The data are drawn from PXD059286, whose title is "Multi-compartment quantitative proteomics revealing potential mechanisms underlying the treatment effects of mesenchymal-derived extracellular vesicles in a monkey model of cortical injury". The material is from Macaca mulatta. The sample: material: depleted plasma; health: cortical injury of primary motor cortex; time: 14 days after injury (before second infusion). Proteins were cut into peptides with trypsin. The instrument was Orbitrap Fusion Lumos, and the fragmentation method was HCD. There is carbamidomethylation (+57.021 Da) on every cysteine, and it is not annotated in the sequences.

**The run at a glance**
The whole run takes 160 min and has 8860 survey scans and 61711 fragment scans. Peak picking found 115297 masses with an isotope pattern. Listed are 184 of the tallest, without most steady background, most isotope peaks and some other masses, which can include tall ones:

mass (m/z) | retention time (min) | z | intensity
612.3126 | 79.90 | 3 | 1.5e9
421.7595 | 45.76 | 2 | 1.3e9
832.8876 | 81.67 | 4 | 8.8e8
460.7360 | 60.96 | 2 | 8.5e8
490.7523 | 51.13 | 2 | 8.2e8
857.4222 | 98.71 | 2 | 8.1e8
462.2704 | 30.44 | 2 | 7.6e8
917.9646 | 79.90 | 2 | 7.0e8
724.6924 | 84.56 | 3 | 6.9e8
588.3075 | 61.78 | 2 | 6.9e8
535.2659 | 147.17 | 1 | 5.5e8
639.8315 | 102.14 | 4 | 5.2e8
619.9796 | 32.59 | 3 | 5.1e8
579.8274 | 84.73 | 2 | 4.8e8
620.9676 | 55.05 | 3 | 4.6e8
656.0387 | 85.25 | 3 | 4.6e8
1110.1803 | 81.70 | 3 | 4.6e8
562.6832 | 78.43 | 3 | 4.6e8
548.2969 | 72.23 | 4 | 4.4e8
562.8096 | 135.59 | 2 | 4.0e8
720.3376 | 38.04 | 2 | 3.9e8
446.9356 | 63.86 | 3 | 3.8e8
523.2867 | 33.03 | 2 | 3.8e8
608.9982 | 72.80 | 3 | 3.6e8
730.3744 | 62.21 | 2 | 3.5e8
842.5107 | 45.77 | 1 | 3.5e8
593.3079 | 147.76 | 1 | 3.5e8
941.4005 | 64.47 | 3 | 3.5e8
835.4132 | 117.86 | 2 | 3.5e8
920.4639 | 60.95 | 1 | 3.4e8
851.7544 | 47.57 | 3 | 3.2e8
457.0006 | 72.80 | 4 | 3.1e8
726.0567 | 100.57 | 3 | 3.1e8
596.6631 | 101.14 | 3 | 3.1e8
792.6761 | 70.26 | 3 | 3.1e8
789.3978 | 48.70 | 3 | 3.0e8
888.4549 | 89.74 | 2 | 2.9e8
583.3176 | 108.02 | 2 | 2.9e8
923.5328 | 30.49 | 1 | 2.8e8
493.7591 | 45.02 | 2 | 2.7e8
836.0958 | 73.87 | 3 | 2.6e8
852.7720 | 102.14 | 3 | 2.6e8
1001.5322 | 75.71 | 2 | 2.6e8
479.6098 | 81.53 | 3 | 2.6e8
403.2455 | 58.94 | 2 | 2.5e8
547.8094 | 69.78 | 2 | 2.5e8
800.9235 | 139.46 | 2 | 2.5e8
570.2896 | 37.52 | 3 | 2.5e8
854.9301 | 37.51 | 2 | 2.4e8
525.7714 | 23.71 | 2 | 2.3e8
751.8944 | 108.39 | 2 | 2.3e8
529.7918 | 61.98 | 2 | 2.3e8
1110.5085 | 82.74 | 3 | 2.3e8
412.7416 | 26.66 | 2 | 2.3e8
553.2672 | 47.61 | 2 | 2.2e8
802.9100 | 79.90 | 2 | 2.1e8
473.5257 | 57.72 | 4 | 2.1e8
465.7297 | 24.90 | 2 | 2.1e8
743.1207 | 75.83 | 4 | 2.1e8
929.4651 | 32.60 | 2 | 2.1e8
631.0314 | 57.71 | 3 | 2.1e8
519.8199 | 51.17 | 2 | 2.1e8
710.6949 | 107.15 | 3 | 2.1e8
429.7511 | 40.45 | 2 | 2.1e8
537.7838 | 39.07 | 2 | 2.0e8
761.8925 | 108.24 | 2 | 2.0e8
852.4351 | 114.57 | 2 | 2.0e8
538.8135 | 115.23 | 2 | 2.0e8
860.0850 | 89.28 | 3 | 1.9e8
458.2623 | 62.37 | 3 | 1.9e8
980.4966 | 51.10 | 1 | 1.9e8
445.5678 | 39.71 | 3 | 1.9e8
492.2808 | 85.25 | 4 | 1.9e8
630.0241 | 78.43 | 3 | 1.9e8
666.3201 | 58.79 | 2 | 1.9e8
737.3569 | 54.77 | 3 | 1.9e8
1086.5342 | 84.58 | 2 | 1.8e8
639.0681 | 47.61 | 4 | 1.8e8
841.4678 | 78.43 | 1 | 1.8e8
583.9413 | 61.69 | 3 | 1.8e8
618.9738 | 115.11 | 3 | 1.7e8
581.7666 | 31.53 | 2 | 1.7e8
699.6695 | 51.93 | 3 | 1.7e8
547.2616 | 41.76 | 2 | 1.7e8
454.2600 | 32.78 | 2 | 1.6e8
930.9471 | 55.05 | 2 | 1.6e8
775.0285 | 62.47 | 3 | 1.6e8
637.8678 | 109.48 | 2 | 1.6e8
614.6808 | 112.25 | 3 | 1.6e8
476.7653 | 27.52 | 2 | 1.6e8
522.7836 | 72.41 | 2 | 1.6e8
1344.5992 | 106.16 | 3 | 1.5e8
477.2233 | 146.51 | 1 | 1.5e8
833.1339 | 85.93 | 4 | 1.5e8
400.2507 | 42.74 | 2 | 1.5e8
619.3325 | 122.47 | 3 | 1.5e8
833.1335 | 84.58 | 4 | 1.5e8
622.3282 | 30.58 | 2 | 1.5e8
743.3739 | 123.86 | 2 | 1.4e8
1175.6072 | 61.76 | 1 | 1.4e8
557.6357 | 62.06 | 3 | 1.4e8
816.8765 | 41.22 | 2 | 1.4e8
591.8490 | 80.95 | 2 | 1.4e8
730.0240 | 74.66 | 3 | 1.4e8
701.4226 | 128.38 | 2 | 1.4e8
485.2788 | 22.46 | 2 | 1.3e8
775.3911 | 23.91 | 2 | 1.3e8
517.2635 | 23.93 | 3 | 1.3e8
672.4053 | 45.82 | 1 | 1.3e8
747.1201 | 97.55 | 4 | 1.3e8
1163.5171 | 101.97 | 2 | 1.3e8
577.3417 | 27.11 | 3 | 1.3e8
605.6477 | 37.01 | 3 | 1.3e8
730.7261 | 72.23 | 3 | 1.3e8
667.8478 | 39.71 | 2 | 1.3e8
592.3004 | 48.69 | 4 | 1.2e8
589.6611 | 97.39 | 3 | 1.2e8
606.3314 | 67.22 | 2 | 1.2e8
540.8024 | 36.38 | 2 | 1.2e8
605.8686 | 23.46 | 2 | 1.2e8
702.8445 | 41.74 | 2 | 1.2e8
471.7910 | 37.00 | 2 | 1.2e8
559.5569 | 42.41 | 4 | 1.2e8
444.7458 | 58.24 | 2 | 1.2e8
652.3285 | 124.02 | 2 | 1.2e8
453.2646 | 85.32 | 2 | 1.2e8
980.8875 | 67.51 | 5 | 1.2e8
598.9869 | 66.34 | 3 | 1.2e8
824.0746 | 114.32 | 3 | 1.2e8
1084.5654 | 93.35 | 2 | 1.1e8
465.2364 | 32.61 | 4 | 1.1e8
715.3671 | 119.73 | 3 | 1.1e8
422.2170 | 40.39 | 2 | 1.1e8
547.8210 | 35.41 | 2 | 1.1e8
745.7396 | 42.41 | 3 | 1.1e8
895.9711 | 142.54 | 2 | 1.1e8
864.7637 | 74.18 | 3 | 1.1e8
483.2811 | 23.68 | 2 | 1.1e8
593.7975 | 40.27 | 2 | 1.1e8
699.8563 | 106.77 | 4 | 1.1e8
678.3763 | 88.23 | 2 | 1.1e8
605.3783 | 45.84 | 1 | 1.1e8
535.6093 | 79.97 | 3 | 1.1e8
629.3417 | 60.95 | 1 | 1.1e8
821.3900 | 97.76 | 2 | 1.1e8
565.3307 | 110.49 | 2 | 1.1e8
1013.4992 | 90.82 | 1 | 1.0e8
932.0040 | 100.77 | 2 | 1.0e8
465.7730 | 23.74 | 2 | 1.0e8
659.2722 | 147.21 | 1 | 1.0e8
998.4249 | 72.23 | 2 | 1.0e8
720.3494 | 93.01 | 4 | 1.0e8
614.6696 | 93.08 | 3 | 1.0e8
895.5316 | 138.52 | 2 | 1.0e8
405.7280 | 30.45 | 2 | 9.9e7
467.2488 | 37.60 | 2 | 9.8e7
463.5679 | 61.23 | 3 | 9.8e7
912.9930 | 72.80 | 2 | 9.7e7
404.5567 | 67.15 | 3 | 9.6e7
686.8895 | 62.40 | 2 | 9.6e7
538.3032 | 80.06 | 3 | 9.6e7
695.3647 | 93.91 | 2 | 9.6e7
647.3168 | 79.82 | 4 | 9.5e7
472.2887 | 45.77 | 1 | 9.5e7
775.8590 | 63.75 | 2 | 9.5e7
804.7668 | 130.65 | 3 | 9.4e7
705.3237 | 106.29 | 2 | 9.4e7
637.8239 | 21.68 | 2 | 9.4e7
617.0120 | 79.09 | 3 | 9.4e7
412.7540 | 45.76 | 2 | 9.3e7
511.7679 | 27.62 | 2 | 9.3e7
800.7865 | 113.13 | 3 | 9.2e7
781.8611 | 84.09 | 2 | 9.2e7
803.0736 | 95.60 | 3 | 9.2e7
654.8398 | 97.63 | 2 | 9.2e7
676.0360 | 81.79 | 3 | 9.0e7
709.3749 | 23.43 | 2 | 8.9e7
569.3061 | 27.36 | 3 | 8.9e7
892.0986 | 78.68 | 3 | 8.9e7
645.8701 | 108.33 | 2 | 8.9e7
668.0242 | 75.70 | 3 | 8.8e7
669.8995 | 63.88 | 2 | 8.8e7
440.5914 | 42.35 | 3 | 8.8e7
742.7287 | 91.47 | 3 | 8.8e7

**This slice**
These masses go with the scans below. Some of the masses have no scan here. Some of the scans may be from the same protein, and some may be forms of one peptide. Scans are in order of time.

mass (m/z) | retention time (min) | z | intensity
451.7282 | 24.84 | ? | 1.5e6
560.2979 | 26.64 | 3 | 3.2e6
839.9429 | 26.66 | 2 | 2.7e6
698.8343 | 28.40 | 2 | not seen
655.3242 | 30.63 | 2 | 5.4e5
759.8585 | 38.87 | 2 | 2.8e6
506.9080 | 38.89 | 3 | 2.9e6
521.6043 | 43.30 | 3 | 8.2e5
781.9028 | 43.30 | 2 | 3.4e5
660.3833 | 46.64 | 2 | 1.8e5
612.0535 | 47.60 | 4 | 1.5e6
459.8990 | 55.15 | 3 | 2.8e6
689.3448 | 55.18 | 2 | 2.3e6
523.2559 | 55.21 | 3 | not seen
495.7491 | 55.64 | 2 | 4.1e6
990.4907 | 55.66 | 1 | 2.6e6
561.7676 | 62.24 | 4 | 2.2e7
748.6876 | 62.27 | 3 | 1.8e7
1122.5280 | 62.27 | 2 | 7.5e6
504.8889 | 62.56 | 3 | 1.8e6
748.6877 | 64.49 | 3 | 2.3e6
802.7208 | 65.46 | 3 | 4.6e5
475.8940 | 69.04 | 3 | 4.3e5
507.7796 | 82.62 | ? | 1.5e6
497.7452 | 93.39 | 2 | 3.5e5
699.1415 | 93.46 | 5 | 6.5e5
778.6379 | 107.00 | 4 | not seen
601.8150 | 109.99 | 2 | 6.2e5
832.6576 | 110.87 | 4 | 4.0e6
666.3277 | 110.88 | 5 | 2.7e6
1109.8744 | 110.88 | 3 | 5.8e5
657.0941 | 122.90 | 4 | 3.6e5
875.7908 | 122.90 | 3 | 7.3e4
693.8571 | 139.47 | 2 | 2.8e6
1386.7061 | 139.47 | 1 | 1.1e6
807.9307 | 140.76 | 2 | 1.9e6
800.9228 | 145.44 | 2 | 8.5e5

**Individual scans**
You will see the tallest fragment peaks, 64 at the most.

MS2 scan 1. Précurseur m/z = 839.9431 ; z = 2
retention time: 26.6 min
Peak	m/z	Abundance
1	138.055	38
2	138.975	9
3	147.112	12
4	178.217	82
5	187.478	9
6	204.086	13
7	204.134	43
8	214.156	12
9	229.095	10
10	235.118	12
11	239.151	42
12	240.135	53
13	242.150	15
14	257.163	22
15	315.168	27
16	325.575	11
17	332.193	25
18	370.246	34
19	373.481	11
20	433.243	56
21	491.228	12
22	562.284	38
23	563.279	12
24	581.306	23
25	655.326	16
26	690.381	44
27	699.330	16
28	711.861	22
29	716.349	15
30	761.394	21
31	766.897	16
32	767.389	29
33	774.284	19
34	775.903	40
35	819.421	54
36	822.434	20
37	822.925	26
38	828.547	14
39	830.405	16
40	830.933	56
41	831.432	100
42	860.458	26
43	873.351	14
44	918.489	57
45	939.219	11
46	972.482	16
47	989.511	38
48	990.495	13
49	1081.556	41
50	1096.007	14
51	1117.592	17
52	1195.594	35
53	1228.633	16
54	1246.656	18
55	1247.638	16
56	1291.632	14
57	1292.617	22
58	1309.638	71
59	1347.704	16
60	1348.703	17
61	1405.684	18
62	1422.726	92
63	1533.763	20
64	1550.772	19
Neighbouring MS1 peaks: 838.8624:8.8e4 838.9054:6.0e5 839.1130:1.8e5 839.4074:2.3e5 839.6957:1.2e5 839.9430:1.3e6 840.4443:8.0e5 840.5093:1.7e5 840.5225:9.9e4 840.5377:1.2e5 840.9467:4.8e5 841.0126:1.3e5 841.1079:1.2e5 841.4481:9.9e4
ID: KQINNYVEKETQGK - firm
From: Alpha-1-antitrypsin (SERPINA1, F6U0C8)
Labelled peaks: y1 = 147.112, y2 = 204.134, y3 = 332.193, y4 = 433.243, y5 = 562.284, y6 = 690.381, y7 = 819.421, y8 = 918.489, y9 = 1081.556, y10 = 1195.594, y11 = 1309.638, y11(2+) = 655.326, y12 = 1422.726, y12(2+) = 711.861, y13 = 1550.772, y13(2+) = 775.903, b2 = 257.163, b3 = 370.246, b6 = 761.394, b7 = 860.458, b8 = 989.511, b9 = 1117.592, b10 = 1246.656, b11 = 1347.704, b13(2+) = 766.897, y3-NH3 = 315.168, y11-H2O = 1291.632, y11-NH3 = 1292.617, y12-NH3 = 1405.684, y13-NH3 = 1533.763, y13-NH3(2+) = 767.389, b2-H2O = 239.151, b2-NH3 = 240.135, b5-NH3 = 581.306, b8-NH3 = 972.482, b10-H2O = 1228.633, precursor-H2O(2+) = 830.933, precursor-NH3(2+) = 831.432, internal QI-CO = 214.156, internal NN = 229.095, internal QI = 242.150, internal NNYV = 491.228, b11 13C = 1348.703

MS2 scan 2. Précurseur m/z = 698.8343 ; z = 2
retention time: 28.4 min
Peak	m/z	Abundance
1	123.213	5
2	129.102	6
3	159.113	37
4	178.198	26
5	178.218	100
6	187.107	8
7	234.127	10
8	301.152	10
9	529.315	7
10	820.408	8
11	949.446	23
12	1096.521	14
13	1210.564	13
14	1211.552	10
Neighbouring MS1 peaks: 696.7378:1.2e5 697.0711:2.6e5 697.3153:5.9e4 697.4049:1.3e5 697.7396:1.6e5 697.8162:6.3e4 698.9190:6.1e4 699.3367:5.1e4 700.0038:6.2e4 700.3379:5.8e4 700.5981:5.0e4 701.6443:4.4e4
ID: SVNFEDTEEAKK - good
From: Alpha-1-antitrypsin (SERPINA1, F6U0C8)
Labelled peaks: y7 = 820.408, y8 = 949.446, y9 = 1096.521, y10 = 1210.564, b2 = 187.107, b3 = 301.152, y1-H2O = 129.102, a2 = 159.113

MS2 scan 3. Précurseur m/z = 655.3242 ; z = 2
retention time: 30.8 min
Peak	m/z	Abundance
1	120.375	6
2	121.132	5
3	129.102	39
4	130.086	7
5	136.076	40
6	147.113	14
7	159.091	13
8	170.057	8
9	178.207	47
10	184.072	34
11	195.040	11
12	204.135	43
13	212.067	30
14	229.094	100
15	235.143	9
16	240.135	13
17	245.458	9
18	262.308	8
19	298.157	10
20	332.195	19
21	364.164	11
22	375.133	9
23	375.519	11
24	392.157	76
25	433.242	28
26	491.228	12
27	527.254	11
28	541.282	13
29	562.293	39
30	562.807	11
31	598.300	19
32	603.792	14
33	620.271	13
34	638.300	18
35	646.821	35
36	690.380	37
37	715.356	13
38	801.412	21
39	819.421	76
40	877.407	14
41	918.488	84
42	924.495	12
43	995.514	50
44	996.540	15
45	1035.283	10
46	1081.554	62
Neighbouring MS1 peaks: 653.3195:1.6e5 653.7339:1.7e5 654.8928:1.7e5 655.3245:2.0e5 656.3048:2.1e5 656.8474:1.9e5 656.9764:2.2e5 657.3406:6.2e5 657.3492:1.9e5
Against scan 1, this peptide measures about 369.24 Da lighter. Shared peaks include scan 1's y1, y2, y3, y4, y6, y7, y8 and y9. Moved by the same mass: that scan's b6 to 392.157 (b3 here), b7 to 491.228 (b4 here), b8 to 620.271 (b5 here), b10 to 877.407 (b7 here).
ID: NNYVEKETQGK - firm
From: Alpha-1-antitrypsin (SERPINA1, F6U0C8)
Labelled peaks: y1 = 147.113, y2 = 204.135, y3 = 332.195, y4 = 433.242, y6 = 690.380, y7 = 819.421, y8 = 918.488, y9 = 1081.554, y9(2+) = 541.282, y10(2+) = 598.300, b2 = 229.094, b3 = 392.157, b4 = 491.228, b5 = 620.271, b7 = 877.407, y1-H2O = 129.102, y1-NH3 = 130.086, y7-H2O = 801.412, b2-NH3 = 212.067, b3-NH3 = 375.133, a3 = 364.164, Imm-Y = 136.076

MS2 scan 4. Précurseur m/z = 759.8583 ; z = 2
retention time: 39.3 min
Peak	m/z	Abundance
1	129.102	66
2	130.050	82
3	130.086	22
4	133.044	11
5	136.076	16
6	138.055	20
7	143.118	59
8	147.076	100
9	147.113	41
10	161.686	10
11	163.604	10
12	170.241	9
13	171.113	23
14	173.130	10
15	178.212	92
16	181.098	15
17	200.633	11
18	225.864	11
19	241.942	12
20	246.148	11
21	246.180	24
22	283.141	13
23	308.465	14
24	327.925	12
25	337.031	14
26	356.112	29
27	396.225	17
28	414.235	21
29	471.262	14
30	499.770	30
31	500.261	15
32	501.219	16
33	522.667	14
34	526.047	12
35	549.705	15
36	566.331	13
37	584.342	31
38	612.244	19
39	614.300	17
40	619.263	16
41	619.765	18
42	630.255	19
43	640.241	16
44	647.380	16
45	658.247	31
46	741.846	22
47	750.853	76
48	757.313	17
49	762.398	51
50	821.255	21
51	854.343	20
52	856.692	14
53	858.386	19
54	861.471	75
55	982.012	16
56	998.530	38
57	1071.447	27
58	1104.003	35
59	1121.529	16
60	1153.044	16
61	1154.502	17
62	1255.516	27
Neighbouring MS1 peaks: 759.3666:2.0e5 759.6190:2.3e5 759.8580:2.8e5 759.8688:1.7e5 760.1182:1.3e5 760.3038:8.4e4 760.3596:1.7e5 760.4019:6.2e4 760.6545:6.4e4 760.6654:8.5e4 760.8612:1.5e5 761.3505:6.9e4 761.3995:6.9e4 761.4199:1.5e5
ID: EEDFHVDQATTVK - firm
From: Alpha-1-antitrypsin (SERPINA1, F6U0C8)
Labelled peaks: y1 = 147.113, y2 = 246.180, y6 = 647.380, y7 = 762.398, y8 = 861.471, y9 = 998.530, y9(2+) = 499.770, b5 = 658.247, b6 = 757.313, b9 = 1071.447, y1-H2O = 129.102, y1-NH3 = 130.086, b3-H2O = 356.112, b5-H2O = 640.241, b7-H2O = 854.343, b11-H2O = 1255.516, a5 = 630.255, precursor-H2O(2+) = 750.853

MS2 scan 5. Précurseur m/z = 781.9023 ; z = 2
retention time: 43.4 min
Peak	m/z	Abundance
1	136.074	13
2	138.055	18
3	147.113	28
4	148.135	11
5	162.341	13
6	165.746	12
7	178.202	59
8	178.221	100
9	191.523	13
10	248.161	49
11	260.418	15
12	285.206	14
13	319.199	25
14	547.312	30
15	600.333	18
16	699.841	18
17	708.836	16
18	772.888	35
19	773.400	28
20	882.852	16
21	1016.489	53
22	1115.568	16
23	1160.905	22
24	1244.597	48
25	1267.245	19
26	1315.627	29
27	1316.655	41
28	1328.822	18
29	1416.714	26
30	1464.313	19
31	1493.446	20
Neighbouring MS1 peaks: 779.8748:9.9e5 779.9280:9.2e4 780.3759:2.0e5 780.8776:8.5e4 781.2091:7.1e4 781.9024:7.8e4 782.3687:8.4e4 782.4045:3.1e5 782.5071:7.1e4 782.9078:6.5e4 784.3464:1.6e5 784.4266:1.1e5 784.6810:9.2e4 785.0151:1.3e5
ID: GKWERPFDVEATK - good
From: Alpha-1-antitrypsin (SERPINA1, F6U0C8)
Labelled peaks: y1 = 147.113, y2 = 248.161, y3 = 319.199, y5 = 547.312, b8 = 1016.489, b9 = 1115.568, b10 = 1244.597, b11 = 1315.627, b12 = 1416.714, b12(2+) = 708.836, b12-H2O(2+) = 699.841, precursor-H2O(2+) = 772.888, precursor-NH3(2+) = 773.400

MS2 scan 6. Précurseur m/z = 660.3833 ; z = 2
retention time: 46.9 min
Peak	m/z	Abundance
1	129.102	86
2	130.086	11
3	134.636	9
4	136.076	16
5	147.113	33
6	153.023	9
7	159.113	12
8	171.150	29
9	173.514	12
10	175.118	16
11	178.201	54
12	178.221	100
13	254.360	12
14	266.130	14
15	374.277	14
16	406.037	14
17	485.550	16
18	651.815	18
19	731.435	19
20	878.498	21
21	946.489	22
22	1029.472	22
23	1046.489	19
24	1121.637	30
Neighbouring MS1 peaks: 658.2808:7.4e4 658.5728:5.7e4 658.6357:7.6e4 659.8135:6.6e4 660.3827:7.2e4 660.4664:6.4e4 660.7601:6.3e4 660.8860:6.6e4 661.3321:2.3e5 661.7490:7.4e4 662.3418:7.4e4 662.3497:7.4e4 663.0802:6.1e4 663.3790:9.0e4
ID: VVDKFLEDVKK - firm
From: Alpha-1-antitrypsin (SERPINA1, F6U0C8)
Labelled peaks: y1 = 147.113, y3 = 374.277, y6 = 731.435, y7 = 878.498, b8 = 946.489, y1-H2O = 129.102, y1-NH3 = 130.086, a2 = 171.150

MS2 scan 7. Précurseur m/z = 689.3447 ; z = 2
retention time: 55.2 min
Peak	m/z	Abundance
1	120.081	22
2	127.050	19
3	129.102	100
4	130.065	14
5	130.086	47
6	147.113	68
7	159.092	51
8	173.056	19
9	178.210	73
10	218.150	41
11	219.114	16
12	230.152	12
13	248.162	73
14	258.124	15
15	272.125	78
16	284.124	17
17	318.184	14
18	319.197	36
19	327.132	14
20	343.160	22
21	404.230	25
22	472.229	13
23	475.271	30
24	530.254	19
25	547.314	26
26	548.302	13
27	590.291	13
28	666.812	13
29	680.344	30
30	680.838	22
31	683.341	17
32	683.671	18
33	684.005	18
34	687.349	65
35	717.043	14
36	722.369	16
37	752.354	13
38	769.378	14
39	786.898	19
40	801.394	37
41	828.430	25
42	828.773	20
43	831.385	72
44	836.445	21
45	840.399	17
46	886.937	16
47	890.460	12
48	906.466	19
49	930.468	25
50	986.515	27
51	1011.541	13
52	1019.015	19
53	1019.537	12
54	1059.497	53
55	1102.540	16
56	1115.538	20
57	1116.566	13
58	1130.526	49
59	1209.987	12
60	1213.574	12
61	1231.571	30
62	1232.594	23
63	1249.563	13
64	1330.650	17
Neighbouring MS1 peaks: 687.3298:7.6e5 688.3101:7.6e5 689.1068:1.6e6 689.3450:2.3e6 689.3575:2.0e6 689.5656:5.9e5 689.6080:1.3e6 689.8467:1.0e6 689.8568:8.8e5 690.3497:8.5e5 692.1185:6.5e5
Compared with scan 5, this peptide measures about 185.12 Da lighter. Recurring here: that scan's y1, y2, y3 and y5. Moved by the same mass: that scan's b8 to 831.385 (b6 here), b9 to 930.468 (b7 here), b10 to 1059.497 (b8 here), b11 to 1130.526 (b9 here).
ID: WERPFDVEATK - firm
From: Alpha-1-antitrypsin (SERPINA1, F6U0C8)
Labelled peaks: y1 = 147.113, y2 = 248.162, y3 = 319.197, y5 = 547.314, y8 = 906.466, b3 = 472.229, b6 = 831.385, b7 = 930.468, b8 = 1059.497, b8(2+) = 530.254, b9 = 1130.526, b10 = 1231.571, y1-H2O = 129.102, y1-NH3 = 130.086, y2-H2O = 230.152, b10-H2O = 1213.574, a9 = 1102.540, precursor-H2O(2+) = 680.344, precursor-NH3(2+) = 680.838, Imm-F = 120.081, Imm-W = 159.092
Probably mixed in: GDVAFVKHQTVLQNTEGKNPDAWAK (4+, m/z 689.11): b2 = 173.056, y2 = 218.150, b3 = 272.125, y3 = 404.230, y4 = 475.271, y6 = 687.349, y7 = 801.394, y9 = 986.515, y12 = 1330.650

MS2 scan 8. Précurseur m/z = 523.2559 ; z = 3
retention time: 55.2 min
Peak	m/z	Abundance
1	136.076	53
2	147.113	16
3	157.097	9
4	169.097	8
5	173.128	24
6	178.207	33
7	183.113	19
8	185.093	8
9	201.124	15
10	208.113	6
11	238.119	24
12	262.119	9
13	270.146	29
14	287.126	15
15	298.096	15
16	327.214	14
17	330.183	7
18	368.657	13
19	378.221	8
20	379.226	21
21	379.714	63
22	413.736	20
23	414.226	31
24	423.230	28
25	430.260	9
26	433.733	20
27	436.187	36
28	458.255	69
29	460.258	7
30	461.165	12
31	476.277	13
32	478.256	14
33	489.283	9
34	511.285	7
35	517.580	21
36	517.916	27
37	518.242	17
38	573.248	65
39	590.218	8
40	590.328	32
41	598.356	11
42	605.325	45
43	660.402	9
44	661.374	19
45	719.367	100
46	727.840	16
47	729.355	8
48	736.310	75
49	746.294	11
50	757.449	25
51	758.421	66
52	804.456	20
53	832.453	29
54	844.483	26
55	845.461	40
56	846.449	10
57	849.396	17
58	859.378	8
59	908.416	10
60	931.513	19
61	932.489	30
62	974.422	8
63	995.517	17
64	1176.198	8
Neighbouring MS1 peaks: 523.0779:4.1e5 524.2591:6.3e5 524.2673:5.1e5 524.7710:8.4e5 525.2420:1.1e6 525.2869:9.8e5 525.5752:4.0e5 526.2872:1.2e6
ID: RLGMFNIYHCEK - firm
From: Alpha-1-antitrypsin (SERPINA1, F6U0C8)
Labelled peaks: y1 = 147.113, y3 = 436.187, y4 = 573.248, y4(2+) = 287.126, y5 = 736.310, y5(2+) = 368.657, y6 = 849.396, b3 = 327.214, b4 = 458.255, b5 = 605.325, b6 = 719.367, b7 = 832.453, b8 = 995.517, a4 = 430.260, a7 = 804.456, precursor-NH3(3+) = 517.580, internal YHC = 461.165, Imm-Y = 136.076, precursor-NH3(3+) 13C = 517.916

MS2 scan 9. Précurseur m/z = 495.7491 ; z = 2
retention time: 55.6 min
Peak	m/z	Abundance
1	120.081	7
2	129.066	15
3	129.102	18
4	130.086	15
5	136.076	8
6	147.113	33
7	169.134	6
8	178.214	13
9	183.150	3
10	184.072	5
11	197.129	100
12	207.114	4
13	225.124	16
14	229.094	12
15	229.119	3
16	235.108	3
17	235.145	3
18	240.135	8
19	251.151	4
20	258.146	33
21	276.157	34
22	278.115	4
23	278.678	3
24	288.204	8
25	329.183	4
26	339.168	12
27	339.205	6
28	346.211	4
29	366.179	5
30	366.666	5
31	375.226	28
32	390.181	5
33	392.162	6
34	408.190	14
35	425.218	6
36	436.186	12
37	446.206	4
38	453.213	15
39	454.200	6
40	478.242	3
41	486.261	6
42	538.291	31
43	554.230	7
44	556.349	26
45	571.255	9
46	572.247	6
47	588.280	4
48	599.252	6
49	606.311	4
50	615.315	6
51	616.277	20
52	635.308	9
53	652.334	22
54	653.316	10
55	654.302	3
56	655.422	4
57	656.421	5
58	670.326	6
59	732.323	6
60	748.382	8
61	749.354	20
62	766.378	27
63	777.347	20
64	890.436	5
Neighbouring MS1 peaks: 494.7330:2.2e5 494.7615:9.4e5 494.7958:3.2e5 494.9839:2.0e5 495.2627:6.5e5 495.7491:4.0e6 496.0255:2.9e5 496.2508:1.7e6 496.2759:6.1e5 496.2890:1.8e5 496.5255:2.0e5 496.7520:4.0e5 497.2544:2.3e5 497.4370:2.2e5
ID: [Gln->pyro-Glu]-QINNYVEK - firm
From: Alpha-1-antitrypsin (SERPINA1, F6U0C8)
Labelled peaks: y1 = 147.113, y2 = 276.157, y3 = 375.226, y4 = 538.291, y5 = 652.334, y6 = 766.378, b2 = 225.124, b3 = 339.168, b4 = 453.213, b5 = 616.277, y1-H2O = 129.102, y1-NH3 = 130.086, y2-H2O = 258.146, y5-NH3 = 635.308, y6-NH3 = 749.354, b2-H2O = 207.114, b4-NH3 = 436.186, b5-NH3 = 599.252, a2 = 197.129, a4 = 425.218, a5 = 588.280, internal NN = 229.094, internal VE = 229.119, internal NY = 278.115, internal NNY = 392.162, Imm-Y = 136.076

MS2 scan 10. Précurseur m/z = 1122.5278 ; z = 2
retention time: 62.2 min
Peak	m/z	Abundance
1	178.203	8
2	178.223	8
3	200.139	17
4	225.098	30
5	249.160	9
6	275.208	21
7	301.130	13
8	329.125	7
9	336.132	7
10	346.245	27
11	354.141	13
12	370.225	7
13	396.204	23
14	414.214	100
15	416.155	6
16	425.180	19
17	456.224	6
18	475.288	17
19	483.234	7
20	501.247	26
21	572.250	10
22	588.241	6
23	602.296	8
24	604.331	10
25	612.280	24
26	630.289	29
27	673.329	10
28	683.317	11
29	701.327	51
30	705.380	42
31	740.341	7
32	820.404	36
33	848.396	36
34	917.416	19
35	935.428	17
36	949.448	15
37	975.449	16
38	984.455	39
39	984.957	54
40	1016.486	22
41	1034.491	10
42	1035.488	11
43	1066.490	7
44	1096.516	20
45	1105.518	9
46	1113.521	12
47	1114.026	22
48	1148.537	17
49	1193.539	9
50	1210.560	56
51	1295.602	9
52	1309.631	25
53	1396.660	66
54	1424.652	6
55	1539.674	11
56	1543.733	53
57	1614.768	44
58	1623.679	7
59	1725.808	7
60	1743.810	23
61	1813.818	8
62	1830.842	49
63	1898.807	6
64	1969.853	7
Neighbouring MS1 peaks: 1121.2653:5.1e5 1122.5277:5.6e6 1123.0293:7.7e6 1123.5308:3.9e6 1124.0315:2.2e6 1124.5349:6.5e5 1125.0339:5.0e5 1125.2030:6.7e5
Against scan 2, this peptide measures about 847.39 Da heavier. Recurring here: that scan's y7, y8, y9 and y10. Shifted by that mass: that scan's b2 to 1034.491 (b9 here), b3 to 1148.537 (b10 here).
ID: LYHSEAFSVNFEDTEEAKK - firm
From: Alpha-1-antitrypsin (SERPINA1, F6U0C8)
Labelled peaks: y2 = 275.208, y3 = 346.245, y4 = 475.288, y5 = 604.331, y6 = 705.380, y7 = 820.404, y8 = 949.448, y9 = 1096.516, y10 = 1210.560, y11 = 1309.631, y12 = 1396.660, y13 = 1543.733, y14 = 1614.768, y15 = 1743.810, y16 = 1830.842, y17(2+) = 984.455, b3 = 414.214, b4 = 501.247, b5 = 630.289, b6 = 701.327, b7 = 848.396, b8 = 935.428, b9 = 1034.491, b10 = 1148.537, b11 = 1295.602, b12 = 1424.652, b13 = 1539.674, b16 = 1898.807, b17 = 1969.853, y10-NH3 = 1193.539, y15-H2O = 1725.808, y16-NH3 = 1813.818, y17-H2O(2+) = 975.449, b3-H2O = 396.204, b4-H2O = 483.234, b5-H2O = 612.280, b6-H2O = 683.317, b8-H2O = 917.416, b9-H2O = 1016.486, a2 = 249.160, a5 = 602.296, a6 = 673.329, precursor-H2O(2+) = 1113.521, internal AK = 200.139, internal HS = 225.098, internal YH = 301.130, internal HSE-H2O = 336.132, internal HSE = 354.141, internal HSEA = 425.180, y17(2+) 13C = 984.957, b9 13C = 1035.488, precursor-H2O(2+) 13C = 1114.026

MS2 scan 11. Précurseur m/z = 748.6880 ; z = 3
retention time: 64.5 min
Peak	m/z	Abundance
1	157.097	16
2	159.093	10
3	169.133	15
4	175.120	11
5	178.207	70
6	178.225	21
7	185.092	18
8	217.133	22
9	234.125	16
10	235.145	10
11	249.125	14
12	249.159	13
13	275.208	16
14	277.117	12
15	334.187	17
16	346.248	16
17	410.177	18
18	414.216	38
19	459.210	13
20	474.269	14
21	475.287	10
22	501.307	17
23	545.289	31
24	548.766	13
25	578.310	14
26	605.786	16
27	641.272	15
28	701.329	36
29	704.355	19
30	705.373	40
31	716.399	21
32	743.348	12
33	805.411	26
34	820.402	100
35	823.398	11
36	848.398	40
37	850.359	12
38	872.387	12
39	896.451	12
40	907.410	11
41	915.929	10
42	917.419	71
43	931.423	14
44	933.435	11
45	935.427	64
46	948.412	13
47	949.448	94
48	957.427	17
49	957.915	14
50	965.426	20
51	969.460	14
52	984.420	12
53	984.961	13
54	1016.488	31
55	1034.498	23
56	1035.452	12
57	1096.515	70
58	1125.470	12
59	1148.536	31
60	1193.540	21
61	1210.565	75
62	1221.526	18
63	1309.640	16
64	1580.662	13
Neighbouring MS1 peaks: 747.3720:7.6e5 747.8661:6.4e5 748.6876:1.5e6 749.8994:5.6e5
Same neutral mass as scan 10, at another charge, but 2 min later. Shared peaks include scan 10's y3, y4, y6, y7, y8, y9, y10 and y11.
ID: LYHSEAFSVNFEDTEEAKK - firm
From: Alpha-1-antitrypsin (SERPINA1, F6U0C8)
Labelled peaks: y2 = 275.208, y3 = 346.248, y4 = 475.287, y6 = 705.373, y7 = 820.402, y8 = 949.448, y9 = 1096.515, y9(2+) = 548.766, y10 = 1210.565, y10(2+) = 605.786, y11 = 1309.640, y16(2+) = 915.929, b3 = 414.216, b6 = 701.329, b7 = 848.398, b8 = 935.427, b9 = 1034.498, b10 = 1148.536, y10-NH3 = 1193.540, y16-NH3(2+) = 907.410, b8-H2O = 917.419, b8-H2O(2+) = 459.210, b9-H2O = 1016.488, a2 = 249.159, internal FE-CO = 249.125, internal FE = 277.117

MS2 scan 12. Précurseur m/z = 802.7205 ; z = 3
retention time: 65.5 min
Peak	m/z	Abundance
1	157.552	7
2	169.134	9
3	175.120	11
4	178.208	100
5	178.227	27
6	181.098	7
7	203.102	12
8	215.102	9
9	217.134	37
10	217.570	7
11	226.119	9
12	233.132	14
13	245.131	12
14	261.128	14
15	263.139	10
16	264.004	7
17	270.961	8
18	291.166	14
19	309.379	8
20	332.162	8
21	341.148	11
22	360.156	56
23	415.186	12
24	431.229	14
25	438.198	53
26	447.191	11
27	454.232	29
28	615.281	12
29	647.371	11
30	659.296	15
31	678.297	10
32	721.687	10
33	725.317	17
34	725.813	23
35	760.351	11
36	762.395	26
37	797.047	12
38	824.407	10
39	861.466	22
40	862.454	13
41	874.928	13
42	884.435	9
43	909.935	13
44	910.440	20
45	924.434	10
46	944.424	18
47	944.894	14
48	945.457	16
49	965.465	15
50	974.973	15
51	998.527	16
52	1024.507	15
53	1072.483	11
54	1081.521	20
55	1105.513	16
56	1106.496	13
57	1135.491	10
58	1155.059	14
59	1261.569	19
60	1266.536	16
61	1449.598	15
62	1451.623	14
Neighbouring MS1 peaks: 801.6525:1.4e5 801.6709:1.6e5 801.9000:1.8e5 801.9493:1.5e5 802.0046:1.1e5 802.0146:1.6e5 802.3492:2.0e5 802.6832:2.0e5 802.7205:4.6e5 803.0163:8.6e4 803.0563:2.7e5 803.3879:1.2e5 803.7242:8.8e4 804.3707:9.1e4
Against scan 4, this peptide measures about 887.44 Da heavier. The peaks in common include that scan's y6, y7, y8 and y9.
ID: PFDVEATKEEDFHVDQATTVK - firm
From: Alpha-1-antitrypsin (SERPINA1, F6U0C8)
Labelled peaks: y6 = 647.371, y7 = 762.395, y8 = 861.466, y9 = 998.527, y16(2+) = 909.935, y19(2+) = 1081.521, y20(2+) = 1155.059, b2 = 245.131, b3 = 360.156, b6 = 659.296, b7 = 760.351, b11 = 1261.569, b16(2+) = 944.424, y17-H2O(2+) = 965.465, b19-NH3(2+) = 1072.483, a2 = 217.134, a3 = 332.162, precursor-NH3(3+) = 797.047, internal DVEA = 415.186, y16(2+) 13C = 910.440

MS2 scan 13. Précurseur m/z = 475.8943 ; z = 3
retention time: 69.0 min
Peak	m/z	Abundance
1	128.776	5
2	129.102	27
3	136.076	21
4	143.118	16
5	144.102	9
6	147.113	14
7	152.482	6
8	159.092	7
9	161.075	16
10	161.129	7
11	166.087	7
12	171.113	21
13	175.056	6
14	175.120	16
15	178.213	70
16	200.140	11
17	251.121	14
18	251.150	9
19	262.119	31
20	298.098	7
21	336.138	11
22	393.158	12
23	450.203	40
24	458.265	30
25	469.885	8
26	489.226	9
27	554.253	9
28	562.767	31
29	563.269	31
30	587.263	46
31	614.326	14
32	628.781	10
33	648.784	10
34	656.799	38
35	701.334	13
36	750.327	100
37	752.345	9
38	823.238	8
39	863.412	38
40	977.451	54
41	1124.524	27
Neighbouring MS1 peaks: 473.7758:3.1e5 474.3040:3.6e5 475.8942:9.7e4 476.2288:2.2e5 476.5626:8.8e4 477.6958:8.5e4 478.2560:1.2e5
ID: LGMFNIYHCE[Methyl]K - tentative / LGMFNIYHCEK[Methyl] - speculative
The doubt is over which residue is modified.
From: Alpha-1-antitrypsin (SERPINA1, F6U0C8)
Labelled peaks for the leading candidate: y1 = 147.113, y3 = 450.203, y4 = 587.263, y5 = 750.327, y6 = 863.412, y7 = 977.451, y7(2+) = 489.226, y8 = 1124.524, y8(2+) = 562.767, y10(2+) = 656.799, b2 = 171.113, b5 = 563.269, y1-H2O = 129.102, y8-NH3(2+) = 554.253, a2 = 143.118, precursor-H2O(3+) = 469.885, internal FN = 262.119, internal HC = 298.098, internal GMF = 336.138, internal MFN = 393.158, Imm-Y = 136.076

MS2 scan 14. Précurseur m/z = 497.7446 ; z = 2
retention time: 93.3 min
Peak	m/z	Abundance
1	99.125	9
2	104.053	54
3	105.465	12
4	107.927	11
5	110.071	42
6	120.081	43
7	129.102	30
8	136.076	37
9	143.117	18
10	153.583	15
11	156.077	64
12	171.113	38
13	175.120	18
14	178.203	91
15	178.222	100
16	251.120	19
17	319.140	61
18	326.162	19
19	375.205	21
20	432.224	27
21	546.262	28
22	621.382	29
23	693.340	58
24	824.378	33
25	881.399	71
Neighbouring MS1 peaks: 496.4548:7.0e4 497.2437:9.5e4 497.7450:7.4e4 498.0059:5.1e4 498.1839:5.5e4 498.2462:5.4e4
ID: LGMFNIYH - firm
From: Alpha-1-antitrypsin (SERPINA1, F6U0C8)
Labelled peaks: y1 = 156.077, y2 = 319.140, y3 = 432.224, y4 = 546.262, y5 = 693.340, y6 = 824.378, y7 = 881.399, b2 = 171.113, a2 = 143.117, internal FNI = 375.205, Imm-M = 104.053, Imm-H = 110.071, Imm-F = 120.081, Imm-Y = 136.076

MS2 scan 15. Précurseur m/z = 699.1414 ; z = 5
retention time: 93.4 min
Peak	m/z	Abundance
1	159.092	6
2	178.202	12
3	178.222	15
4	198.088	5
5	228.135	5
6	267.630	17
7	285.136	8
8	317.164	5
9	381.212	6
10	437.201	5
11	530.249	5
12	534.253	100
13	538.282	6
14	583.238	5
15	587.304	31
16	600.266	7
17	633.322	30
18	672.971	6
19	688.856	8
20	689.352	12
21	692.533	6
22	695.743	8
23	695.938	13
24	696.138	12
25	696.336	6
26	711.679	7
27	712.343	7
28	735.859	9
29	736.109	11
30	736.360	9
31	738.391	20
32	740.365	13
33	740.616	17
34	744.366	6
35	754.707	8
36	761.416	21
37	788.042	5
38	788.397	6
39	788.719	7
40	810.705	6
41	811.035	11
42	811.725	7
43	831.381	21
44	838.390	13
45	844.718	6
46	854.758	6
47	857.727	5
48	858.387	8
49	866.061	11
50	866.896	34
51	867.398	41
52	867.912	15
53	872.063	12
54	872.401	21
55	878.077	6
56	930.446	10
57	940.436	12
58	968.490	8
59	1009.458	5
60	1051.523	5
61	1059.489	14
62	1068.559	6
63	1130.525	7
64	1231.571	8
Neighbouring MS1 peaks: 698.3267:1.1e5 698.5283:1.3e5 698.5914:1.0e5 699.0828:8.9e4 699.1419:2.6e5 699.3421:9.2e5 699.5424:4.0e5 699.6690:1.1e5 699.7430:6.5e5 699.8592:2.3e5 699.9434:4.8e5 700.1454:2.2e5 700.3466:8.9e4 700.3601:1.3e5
Relative to scan 7, the neutral mass is about 2114.00 Da heavier. Recurring here: scan 7's b6, b8, b8(2+), b9 and b10.
ID: WERPFDVEATKEEDFHVDQATTVKVPMMR - firm
From: Alpha-1-antitrypsin (SERPINA1, F6U0C8)
Labelled peaks: y3 = 437.201, y4 = 534.253, y4(2+) = 267.630, y5 = 633.322, y5(2+) = 317.164, y6 = 761.416, y6(2+) = 381.212, y12(2+) = 688.856, y13(2+) = 738.391, y14(3+) = 538.282, y15(3+) = 587.304, y18(3+) = 711.679, y22(3+) = 854.758, b6 = 831.381, b7 = 930.446, b8 = 1059.489, b8(2+) = 530.249, b9 = 1130.525, b10 = 1231.571, b14(2+) = 866.896, b15(2+) = 940.436, b16(3+) = 672.971, b20(3+) = 810.705, b22(3+) = 878.077, b12-H2O(2+) = 735.859, b14-NH3(2+) = 858.387, precursor-NH3(5+) = 695.743, internal FH = 285.136, Imm-W = 159.092, y12(2+) 13C = 689.352, precursor-NH3(5+) 13C = 695.938, precursor-NH3(5+) 13C2 = 696.138, precursor-NH3(5+) 13C3 = 696.336, b12-H2O(2+) 13C = 736.360, b20(3+) 13C = 811.035, b14(2+) 13C = 867.398

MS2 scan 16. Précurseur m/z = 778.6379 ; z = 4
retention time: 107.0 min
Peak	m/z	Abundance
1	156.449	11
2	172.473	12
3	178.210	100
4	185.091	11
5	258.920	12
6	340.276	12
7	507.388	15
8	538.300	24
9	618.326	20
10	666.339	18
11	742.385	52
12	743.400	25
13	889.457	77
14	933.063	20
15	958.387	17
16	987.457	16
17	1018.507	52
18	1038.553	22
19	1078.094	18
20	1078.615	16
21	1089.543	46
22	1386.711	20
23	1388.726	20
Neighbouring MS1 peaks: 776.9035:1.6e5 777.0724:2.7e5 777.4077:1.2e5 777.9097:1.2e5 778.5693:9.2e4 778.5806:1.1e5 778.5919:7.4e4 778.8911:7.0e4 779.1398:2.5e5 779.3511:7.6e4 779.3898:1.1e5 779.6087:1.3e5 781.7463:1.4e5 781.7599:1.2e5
ID: TSHHDQDHPTLNKITPSLAEFGFSLYR - good
From: Alpha-1-antitrypsin (SERPINA1, F6U0C8)
Labelled peaks: y4 = 538.300, y6 = 742.385, y7 = 889.457, y8 = 1018.507, y9 = 1089.543, y12 = 1386.711, b8 = 958.387, internal PS = 185.091

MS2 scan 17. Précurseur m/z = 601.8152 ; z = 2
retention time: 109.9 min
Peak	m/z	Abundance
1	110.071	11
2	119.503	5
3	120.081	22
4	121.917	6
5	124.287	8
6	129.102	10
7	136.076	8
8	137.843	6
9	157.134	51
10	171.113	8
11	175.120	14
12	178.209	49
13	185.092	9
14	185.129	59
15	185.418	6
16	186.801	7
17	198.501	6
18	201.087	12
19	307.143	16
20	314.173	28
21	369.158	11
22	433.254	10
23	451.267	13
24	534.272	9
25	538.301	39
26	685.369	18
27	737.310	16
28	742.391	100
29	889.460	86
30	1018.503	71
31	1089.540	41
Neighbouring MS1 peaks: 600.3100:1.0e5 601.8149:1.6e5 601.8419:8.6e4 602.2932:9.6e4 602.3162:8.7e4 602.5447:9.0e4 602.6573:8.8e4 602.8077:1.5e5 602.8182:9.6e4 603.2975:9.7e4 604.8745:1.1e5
Relative to scan 16, the neutral mass is about 1908.91 Da lighter. Shared peaks include that scan's y4, y6, y7, y8 and y9.
ID: LAEFGFSLYR - firm
From: Alpha-1-antitrypsin (SERPINA1, F6U0C8)
Labelled peaks: y1 = 175.120, y3 = 451.267, y4 = 538.301, y5 = 685.369, y6 = 742.391, y7 = 889.460, y8 = 1018.503, y9 = 1089.540, b2 = 185.129, b3 = 314.173, y3-H2O = 433.254, a2 = 157.134, internal AE = 201.087, Imm-F = 120.081, Imm-Y = 136.076

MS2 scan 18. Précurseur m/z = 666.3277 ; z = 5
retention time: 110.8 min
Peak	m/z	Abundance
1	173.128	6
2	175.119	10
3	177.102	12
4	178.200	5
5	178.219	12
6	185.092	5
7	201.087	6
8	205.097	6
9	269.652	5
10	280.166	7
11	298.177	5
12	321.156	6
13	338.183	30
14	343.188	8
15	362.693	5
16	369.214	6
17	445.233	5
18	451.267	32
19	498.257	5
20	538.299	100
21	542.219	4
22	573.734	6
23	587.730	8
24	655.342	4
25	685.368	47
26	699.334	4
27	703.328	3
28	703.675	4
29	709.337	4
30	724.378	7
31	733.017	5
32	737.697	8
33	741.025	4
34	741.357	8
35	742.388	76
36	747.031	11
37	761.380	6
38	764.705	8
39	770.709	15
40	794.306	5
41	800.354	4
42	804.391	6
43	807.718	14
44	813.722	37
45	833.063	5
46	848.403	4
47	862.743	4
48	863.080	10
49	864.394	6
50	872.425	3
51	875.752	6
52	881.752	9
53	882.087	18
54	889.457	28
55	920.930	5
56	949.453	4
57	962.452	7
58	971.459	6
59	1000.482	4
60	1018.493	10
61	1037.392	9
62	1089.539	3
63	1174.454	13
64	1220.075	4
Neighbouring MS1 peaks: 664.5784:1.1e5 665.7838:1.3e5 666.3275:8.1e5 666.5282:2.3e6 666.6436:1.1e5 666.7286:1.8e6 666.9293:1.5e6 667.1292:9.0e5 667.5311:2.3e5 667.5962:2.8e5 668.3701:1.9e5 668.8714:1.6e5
Against scan 16, this peptide measures about 216.08 Da heavier. The peaks in common include that scan's y4, y6, y7, y8 and y9. Shifted by that mass: scan 16's b8 to 1174.454 (b10 here).
ID: TDTSHHDQDHPTLNKITPSLAEFGFSLYR - firm
From: Alpha-1-antitrypsin (SERPINA1, F6U0C8)
Labelled peaks: y1 = 175.119, y2 = 338.183, y3 = 451.267, y4 = 538.299, y4(2+) = 269.652, y5 = 685.368, y5(2+) = 343.188, y6 = 742.388, y7 = 889.457, y7(2+) = 445.233, y8 = 1018.493, y9 = 1089.539, b5 = 542.219, b7 = 794.306, b9 = 1037.392, b10 = 1174.454, b10(2+) = 587.730, b14(2+) = 800.354, b15(2+) = 864.394, b16(2+) = 920.930, b17(2+) = 971.459, b19(3+) = 709.337, b20(3+) = 747.031, b21(3+) = 770.709, b22(2+) = 1220.075, b22(3+) = 813.722, b23(3+) = 862.743, b24(3+) = 881.752, y2-NH3 = 321.156, y6-H2O = 724.378, y6-H2O(2+) = 362.693, y7-NH3 = 872.425, y8-H2O = 1000.482, b17-H2O(2+) = 962.452, internal FG-CO = 177.102, internal PS = 185.092, internal AE = 201.087, internal FG = 205.097, internal PSL-H2O = 280.166, internal PSL = 298.177, internal PSLA = 369.214, internal PSLAE = 498.257, b23(3+) 13C = 863.080, b24(3+) 13C = 882.087

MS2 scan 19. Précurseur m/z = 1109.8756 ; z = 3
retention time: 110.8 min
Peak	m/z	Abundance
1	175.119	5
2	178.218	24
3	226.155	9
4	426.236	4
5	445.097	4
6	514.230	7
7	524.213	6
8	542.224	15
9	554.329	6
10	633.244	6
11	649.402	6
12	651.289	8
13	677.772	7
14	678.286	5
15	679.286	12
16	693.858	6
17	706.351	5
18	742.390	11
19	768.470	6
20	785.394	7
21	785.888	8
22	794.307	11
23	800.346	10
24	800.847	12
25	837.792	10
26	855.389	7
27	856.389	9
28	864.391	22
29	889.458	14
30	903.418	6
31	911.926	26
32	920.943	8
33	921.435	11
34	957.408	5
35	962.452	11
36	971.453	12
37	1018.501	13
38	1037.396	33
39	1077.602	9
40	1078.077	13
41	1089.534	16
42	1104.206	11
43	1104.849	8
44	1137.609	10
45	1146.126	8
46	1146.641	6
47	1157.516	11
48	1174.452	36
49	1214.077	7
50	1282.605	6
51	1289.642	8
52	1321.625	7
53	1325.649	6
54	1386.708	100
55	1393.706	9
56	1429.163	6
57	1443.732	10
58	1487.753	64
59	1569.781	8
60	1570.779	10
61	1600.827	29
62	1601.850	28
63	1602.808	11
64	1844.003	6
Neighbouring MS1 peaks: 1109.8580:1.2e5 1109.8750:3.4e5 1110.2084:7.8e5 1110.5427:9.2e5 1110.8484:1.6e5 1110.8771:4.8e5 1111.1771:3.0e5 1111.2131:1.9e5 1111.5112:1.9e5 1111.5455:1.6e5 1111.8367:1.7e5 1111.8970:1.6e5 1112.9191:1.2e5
Same neutral mass as scan 18, in a different charge state and at about the same time. Shared peaks include that scan's b15(2+), b16(2+), b17(2+), y1, y6, y7, y8 and y9.
ID: TDTSHHDQDHPTLNKITPSLAEFGFSLYR - firm
From: Alpha-1-antitrypsin (SERPINA1, F6U0C8)
Labelled peaks: y1 = 175.119, y6 = 742.390, y7 = 889.458, y8 = 1018.501, y9 = 1089.534, y11 = 1289.642, y12 = 1386.708, y12(2+) = 693.858, y13 = 1487.753, y14 = 1600.827, y20(2+) = 1146.126, y24(2+) = 1393.706, b5 = 542.224, b6 = 679.286, b7 = 794.307, b9 = 1037.396, b10 = 1174.452, b14(2+) = 800.346, b15(2+) = 864.391, b16(2+) = 920.943, b17(2+) = 971.453, y20-NH3(2+) = 1137.609, b5-H2O = 524.213, b12-H2O(2+) = 677.772, b15-H2O(2+) = 855.389, b16-H2O(2+) = 911.926, b17-H2O(2+) = 962.452, a5 = 514.230, a6 = 651.289, precursor-NH3(3+) = 1104.206, internal PTLN = 426.236, internal PTLNK = 554.329, b14(2+) 13C = 800.847

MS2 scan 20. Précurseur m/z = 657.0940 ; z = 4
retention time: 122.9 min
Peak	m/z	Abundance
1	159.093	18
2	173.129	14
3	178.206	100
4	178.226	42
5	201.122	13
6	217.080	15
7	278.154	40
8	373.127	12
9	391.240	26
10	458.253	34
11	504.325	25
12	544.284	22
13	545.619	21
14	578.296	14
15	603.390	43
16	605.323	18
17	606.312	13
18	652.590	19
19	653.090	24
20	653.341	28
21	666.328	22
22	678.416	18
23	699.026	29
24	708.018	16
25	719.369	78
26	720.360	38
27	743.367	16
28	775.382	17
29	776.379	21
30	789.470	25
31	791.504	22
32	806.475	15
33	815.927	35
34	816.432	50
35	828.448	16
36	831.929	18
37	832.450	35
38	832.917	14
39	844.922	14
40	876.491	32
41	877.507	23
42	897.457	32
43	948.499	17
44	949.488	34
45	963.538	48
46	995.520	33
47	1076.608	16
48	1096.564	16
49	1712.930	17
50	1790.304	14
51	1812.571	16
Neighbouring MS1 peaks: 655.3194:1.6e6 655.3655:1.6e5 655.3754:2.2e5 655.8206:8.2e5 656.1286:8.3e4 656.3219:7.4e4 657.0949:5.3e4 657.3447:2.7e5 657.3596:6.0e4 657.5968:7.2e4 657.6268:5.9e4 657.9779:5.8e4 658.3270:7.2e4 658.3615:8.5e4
Compared with scan 8, this peptide measures about 1057.60 Da heavier. Recurring here: scan 8's b4, b5, b6, b7 and b8. Moved by the same mass, divided by the ion's charge: scan 8's y4(2+) to 815.927 (y13(2+) here), y5(2+) to 897.457 (y14(2+) here).
ID: RLGMFNIYHCEKLSSWVLLMK - firm
From: Alpha-1-antitrypsin (SERPINA1, F6U0C8)
Labelled peaks: y2 = 278.154, y3 = 391.240, y4 = 504.325, y5 = 603.390, y6 = 789.470, y7 = 876.491, y8 = 963.538, y9 = 1076.608, y13(2+) = 815.927, y13(3+) = 544.284, y14(2+) = 897.457, b4 = 458.253, b5 = 605.323, b6 = 719.369, b7 = 832.450, b8 = 995.520, b12(2+) = 775.382, b13(2+) = 831.929, b17(3+) = 708.018, precursor-H2O(4+) = 652.590, internal LS-CO = 173.129, internal LS = 201.122, Imm-W = 159.093, y13(2+) 13C = 816.432

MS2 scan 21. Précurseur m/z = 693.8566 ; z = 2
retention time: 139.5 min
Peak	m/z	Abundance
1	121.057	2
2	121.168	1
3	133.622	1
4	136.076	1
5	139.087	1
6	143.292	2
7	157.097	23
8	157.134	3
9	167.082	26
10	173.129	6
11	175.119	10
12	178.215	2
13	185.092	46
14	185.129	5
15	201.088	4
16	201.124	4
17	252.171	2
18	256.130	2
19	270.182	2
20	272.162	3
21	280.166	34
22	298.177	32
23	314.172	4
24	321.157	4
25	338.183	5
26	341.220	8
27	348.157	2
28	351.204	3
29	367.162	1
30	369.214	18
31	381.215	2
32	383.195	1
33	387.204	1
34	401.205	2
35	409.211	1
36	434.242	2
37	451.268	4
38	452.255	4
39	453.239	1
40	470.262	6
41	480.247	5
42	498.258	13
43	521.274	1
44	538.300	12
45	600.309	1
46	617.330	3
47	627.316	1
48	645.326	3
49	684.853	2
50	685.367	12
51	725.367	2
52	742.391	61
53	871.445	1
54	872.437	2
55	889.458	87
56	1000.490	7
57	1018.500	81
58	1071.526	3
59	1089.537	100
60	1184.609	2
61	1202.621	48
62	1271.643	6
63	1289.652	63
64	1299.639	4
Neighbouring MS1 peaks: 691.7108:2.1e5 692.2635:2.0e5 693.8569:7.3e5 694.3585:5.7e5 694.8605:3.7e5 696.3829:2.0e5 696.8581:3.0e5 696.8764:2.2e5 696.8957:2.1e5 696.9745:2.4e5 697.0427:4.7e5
Compared with scan 17, the neutral mass is about 184.08 Da heavier. The peaks in common include that scan's y1, y3, y4, y5, y6, y7, y8 and y9. Moved by the same mass: that scan's b2 to 369.214 (b4 here), b3 to 498.258 (b5 here).
ID: PSLAEFGFSLYR - firm
From: Alpha-1-antitrypsin (SERPINA1, F6U0C8)
Labelled peaks: y1 = 175.119, y2 = 338.183, y3 = 451.268, y4 = 538.300, y5 = 685.367, y6 = 742.391, y7 = 889.458, y8 = 1018.500, y9 = 1089.537, y10 = 1202.621, y11 = 1289.652, b2 = 185.092, b3 = 298.177, b4 = 369.214, b5 = 498.258, b6 = 645.326, y2-NH3 = 321.157, y3-NH3 = 434.242, y4-NH3 = 521.274, y6-NH3 = 725.367, y7-H2O = 871.445, y7-NH3 = 872.437, y8-H2O = 1000.490, y9-H2O = 1071.526, y10-H2O = 1184.609, y11-H2O = 1271.643, b2-H2O = 167.082, b3-H2O = 280.166, b4-H2O = 351.204, b5-H2O = 480.247, b6-H2O = 627.316, a2 = 157.097, a3 = 270.182, a4 = 341.220, a5 = 470.262, a6 = 617.330, precursor-H2O(2+) = 684.853, internal LA-CO = 157.134, internal SL-CO = 173.129, internal LA = 185.129, internal AE = 201.088, internal SL = 201.124, internal SLA = 272.162, internal LAE = 314.172, internal AEF = 348.157, internal SLAE = 401.205, Imm-Y = 136.076

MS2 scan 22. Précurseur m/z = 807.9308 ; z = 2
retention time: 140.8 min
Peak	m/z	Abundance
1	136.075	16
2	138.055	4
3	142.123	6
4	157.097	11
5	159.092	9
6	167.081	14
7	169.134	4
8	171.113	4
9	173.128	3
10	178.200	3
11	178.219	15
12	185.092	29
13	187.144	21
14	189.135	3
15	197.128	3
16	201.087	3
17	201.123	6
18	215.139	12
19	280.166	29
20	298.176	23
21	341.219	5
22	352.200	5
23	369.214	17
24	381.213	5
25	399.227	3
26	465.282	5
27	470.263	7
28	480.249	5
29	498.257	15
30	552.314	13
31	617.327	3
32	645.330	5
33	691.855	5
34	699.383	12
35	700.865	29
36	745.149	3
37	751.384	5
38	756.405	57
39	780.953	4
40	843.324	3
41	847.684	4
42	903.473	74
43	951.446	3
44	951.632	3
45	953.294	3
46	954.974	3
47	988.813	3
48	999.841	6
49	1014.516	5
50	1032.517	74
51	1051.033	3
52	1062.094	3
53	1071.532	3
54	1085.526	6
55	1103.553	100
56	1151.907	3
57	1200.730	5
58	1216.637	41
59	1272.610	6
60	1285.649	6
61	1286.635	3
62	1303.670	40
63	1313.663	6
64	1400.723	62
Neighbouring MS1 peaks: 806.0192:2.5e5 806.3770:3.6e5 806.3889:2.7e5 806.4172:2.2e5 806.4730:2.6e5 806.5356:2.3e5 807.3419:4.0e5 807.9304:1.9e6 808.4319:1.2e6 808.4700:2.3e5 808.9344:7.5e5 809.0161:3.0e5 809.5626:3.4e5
ID: ITPSLAEFGFSLYR[Methyl] - good
From: Alpha-1-antitrypsin (SERPINA1, F6U0C8)
Labelled peaks: y1 = 189.135, y2 = 352.200, y3 = 465.282, y4 = 552.314, y5 = 699.383, y6 = 756.405, y7 = 903.473, y8 = 1032.517, y9 = 1103.553, y10 = 1216.637, y11 = 1303.670, y12 = 1400.723, y12(2+) = 700.865, y13(2+) = 751.384, b2 = 215.139, b4 = 399.227, y11-H2O = 1285.649, y11-NH3 = 1286.635, y12-H2O(2+) = 691.855, b2-H2O = 197.128, b4-H2O = 381.213, a2 = 187.144, internal PS-CO = 157.097, internal PS-H2O = 167.081, internal SL-CO = 173.128, internal PS = 185.092, internal AE = 201.087, internal SL = 201.123, internal PSL-H2O = 280.166, internal PSL = 298.176, internal PSLA = 369.214, internal PSLAE = 498.257, internal PSLAEF = 645.330, Imm-Y = 136.075

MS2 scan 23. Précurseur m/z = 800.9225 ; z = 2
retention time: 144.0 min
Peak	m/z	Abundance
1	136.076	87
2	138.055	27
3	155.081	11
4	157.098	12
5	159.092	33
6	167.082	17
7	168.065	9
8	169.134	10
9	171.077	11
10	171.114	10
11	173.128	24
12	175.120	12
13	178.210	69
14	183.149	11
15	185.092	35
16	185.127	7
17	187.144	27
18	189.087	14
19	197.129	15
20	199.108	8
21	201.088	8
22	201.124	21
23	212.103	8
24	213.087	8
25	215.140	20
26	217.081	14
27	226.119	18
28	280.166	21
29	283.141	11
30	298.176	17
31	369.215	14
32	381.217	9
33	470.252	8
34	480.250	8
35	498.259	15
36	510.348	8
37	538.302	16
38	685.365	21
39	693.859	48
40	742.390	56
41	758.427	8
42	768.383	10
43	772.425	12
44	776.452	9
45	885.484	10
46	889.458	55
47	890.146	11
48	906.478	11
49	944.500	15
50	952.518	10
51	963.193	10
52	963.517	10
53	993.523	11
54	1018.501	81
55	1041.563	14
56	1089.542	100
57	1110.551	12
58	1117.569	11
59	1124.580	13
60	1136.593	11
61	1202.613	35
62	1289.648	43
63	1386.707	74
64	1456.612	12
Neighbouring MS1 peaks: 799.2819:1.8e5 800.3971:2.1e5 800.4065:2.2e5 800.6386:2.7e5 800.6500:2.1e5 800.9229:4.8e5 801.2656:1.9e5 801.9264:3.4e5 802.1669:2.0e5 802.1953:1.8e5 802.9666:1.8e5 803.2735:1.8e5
Against scan 22, this peptide measures about 14.02 Da lighter. The peaks in common include scan 22's b2. Shifted by that mass: that scan's y1 to 175.120, y4 to 538.302, y5 to 685.365, y6 to 742.390, y7 to 889.458.
ID: ITPSLAEFGFSLYR - firm
From: Alpha-1-antitrypsin (SERPINA1, F6U0C8)
Labelled peaks: y1 = 175.120, y4 = 538.302, y5 = 685.365, y6 = 742.390, y7 = 889.458, y8 = 1018.501, y9 = 1089.542, y10 = 1202.613, y11 = 1289.648, y12 = 1386.707, y12(2+) = 693.859, b2 = 215.140, b2-H2O = 197.129, b4-H2O = 381.217, a2 = 187.144, internal PS-CO = 157.098, internal PS-H2O = 167.082, internal TP-CO = 171.114, internal SL-CO = 173.128, internal PS = 185.092, internal LA = 185.127, internal TP = 199.108, internal AE = 201.088, internal SL = 201.124, internal PSL-H2O = 280.166, internal PSL = 298.176, internal PSLA = 369.215, internal PSLAE = 498.259, Imm-Y = 136.076

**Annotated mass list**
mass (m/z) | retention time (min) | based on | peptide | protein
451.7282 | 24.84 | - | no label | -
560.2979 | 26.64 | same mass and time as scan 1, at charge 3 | KQINNYVEKETQGK | SERPINA1
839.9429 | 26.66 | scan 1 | KQINNYVEKETQGK | SERPINA1
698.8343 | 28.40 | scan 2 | SVNFEDTEEAKK | SERPINA1
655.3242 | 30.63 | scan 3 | NNYVEKETQGK | SERPINA1
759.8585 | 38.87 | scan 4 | EEDFHVDQATTVK | SERPINA1
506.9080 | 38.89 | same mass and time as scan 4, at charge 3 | EEDFHVDQATTVK | SERPINA1
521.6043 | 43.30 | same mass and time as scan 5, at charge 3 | GKWERPFDVEATK | SERPINA1
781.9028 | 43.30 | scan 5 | GKWERPFDVEATK | SERPINA1
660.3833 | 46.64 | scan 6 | VVDKFLEDVKK | SERPINA1
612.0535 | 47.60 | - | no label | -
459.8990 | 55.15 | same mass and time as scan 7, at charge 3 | WERPFDVEATK | SERPINA1
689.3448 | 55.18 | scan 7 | WERPFDVEATK | SERPINA1
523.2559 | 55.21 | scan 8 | RLGMFNIYHCEK | SERPINA1
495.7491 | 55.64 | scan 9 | [Gln->pyro-Glu]-QINNYVEK | SERPINA1
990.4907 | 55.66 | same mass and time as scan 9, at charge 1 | [Gln->pyro-Glu]-QINNYVEK | SERPINA1
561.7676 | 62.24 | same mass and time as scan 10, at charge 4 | LYHSEAFSVNFEDTEEAKK | SERPINA1
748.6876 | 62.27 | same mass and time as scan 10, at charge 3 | LYHSEAFSVNFEDTEEAKK | SERPINA1
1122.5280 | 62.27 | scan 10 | LYHSEAFSVNFEDTEEAKK | SERPINA1
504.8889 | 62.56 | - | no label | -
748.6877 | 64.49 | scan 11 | LYHSEAFSVNFEDTEEAKK | SERPINA1
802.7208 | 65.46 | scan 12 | PFDVEATKEEDFHVDQATTVK | SERPINA1
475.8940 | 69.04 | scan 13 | LGMFNIYHCE[Methyl]K (site uncertain) | SERPINA1
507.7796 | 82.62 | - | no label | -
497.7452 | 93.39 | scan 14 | LGMFNIYH | SERPINA1
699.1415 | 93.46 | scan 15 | WERPFDVEATKEEDFHVDQATTVKVPMMR | SERPINA1
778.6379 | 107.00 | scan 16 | TSHHDQDHPTLNKITPSLAEFGFSLYR | SERPINA1
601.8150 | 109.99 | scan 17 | LAEFGFSLYR | SERPINA1
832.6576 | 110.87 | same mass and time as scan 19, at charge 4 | TDTSHHDQDHPTLNKITPSLAEFGFSLYR | SERPINA1
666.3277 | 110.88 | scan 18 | TDTSHHDQDHPTLNKITPSLAEFGFSLYR | SERPINA1
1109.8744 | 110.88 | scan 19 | TDTSHHDQDHPTLNKITPSLAEFGFSLYR | SERPINA1
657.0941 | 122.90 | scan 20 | RLGMFNIYHCEKLSSWVLLMK | SERPINA1
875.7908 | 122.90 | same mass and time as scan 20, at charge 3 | RLGMFNIYHCEKLSSWVLLMK | SERPINA1
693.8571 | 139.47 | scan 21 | PSLAEFGFSLYR | SERPINA1
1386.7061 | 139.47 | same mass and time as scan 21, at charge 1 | PSLAEFGFSLYR | SERPINA1
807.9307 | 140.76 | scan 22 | ITPSLAEFGFSLYR[Methyl] | SERPINA1
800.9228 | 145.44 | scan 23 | ITPSLAEFGFSLYR | SERPINA1

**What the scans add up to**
- Scans 1, 2, 3, 4, 5, 6, 7, 8, 9, 10, 11, 12, 13, 14, 15, 16, 17, 18, 19, 20, 21, 22 and 23: 20 peptides of Alpha-1-antitrypsin (SERPINA1, F6U0C8). These scans cover residues 75-103, 190-232 and 256-307 of its 458 residues.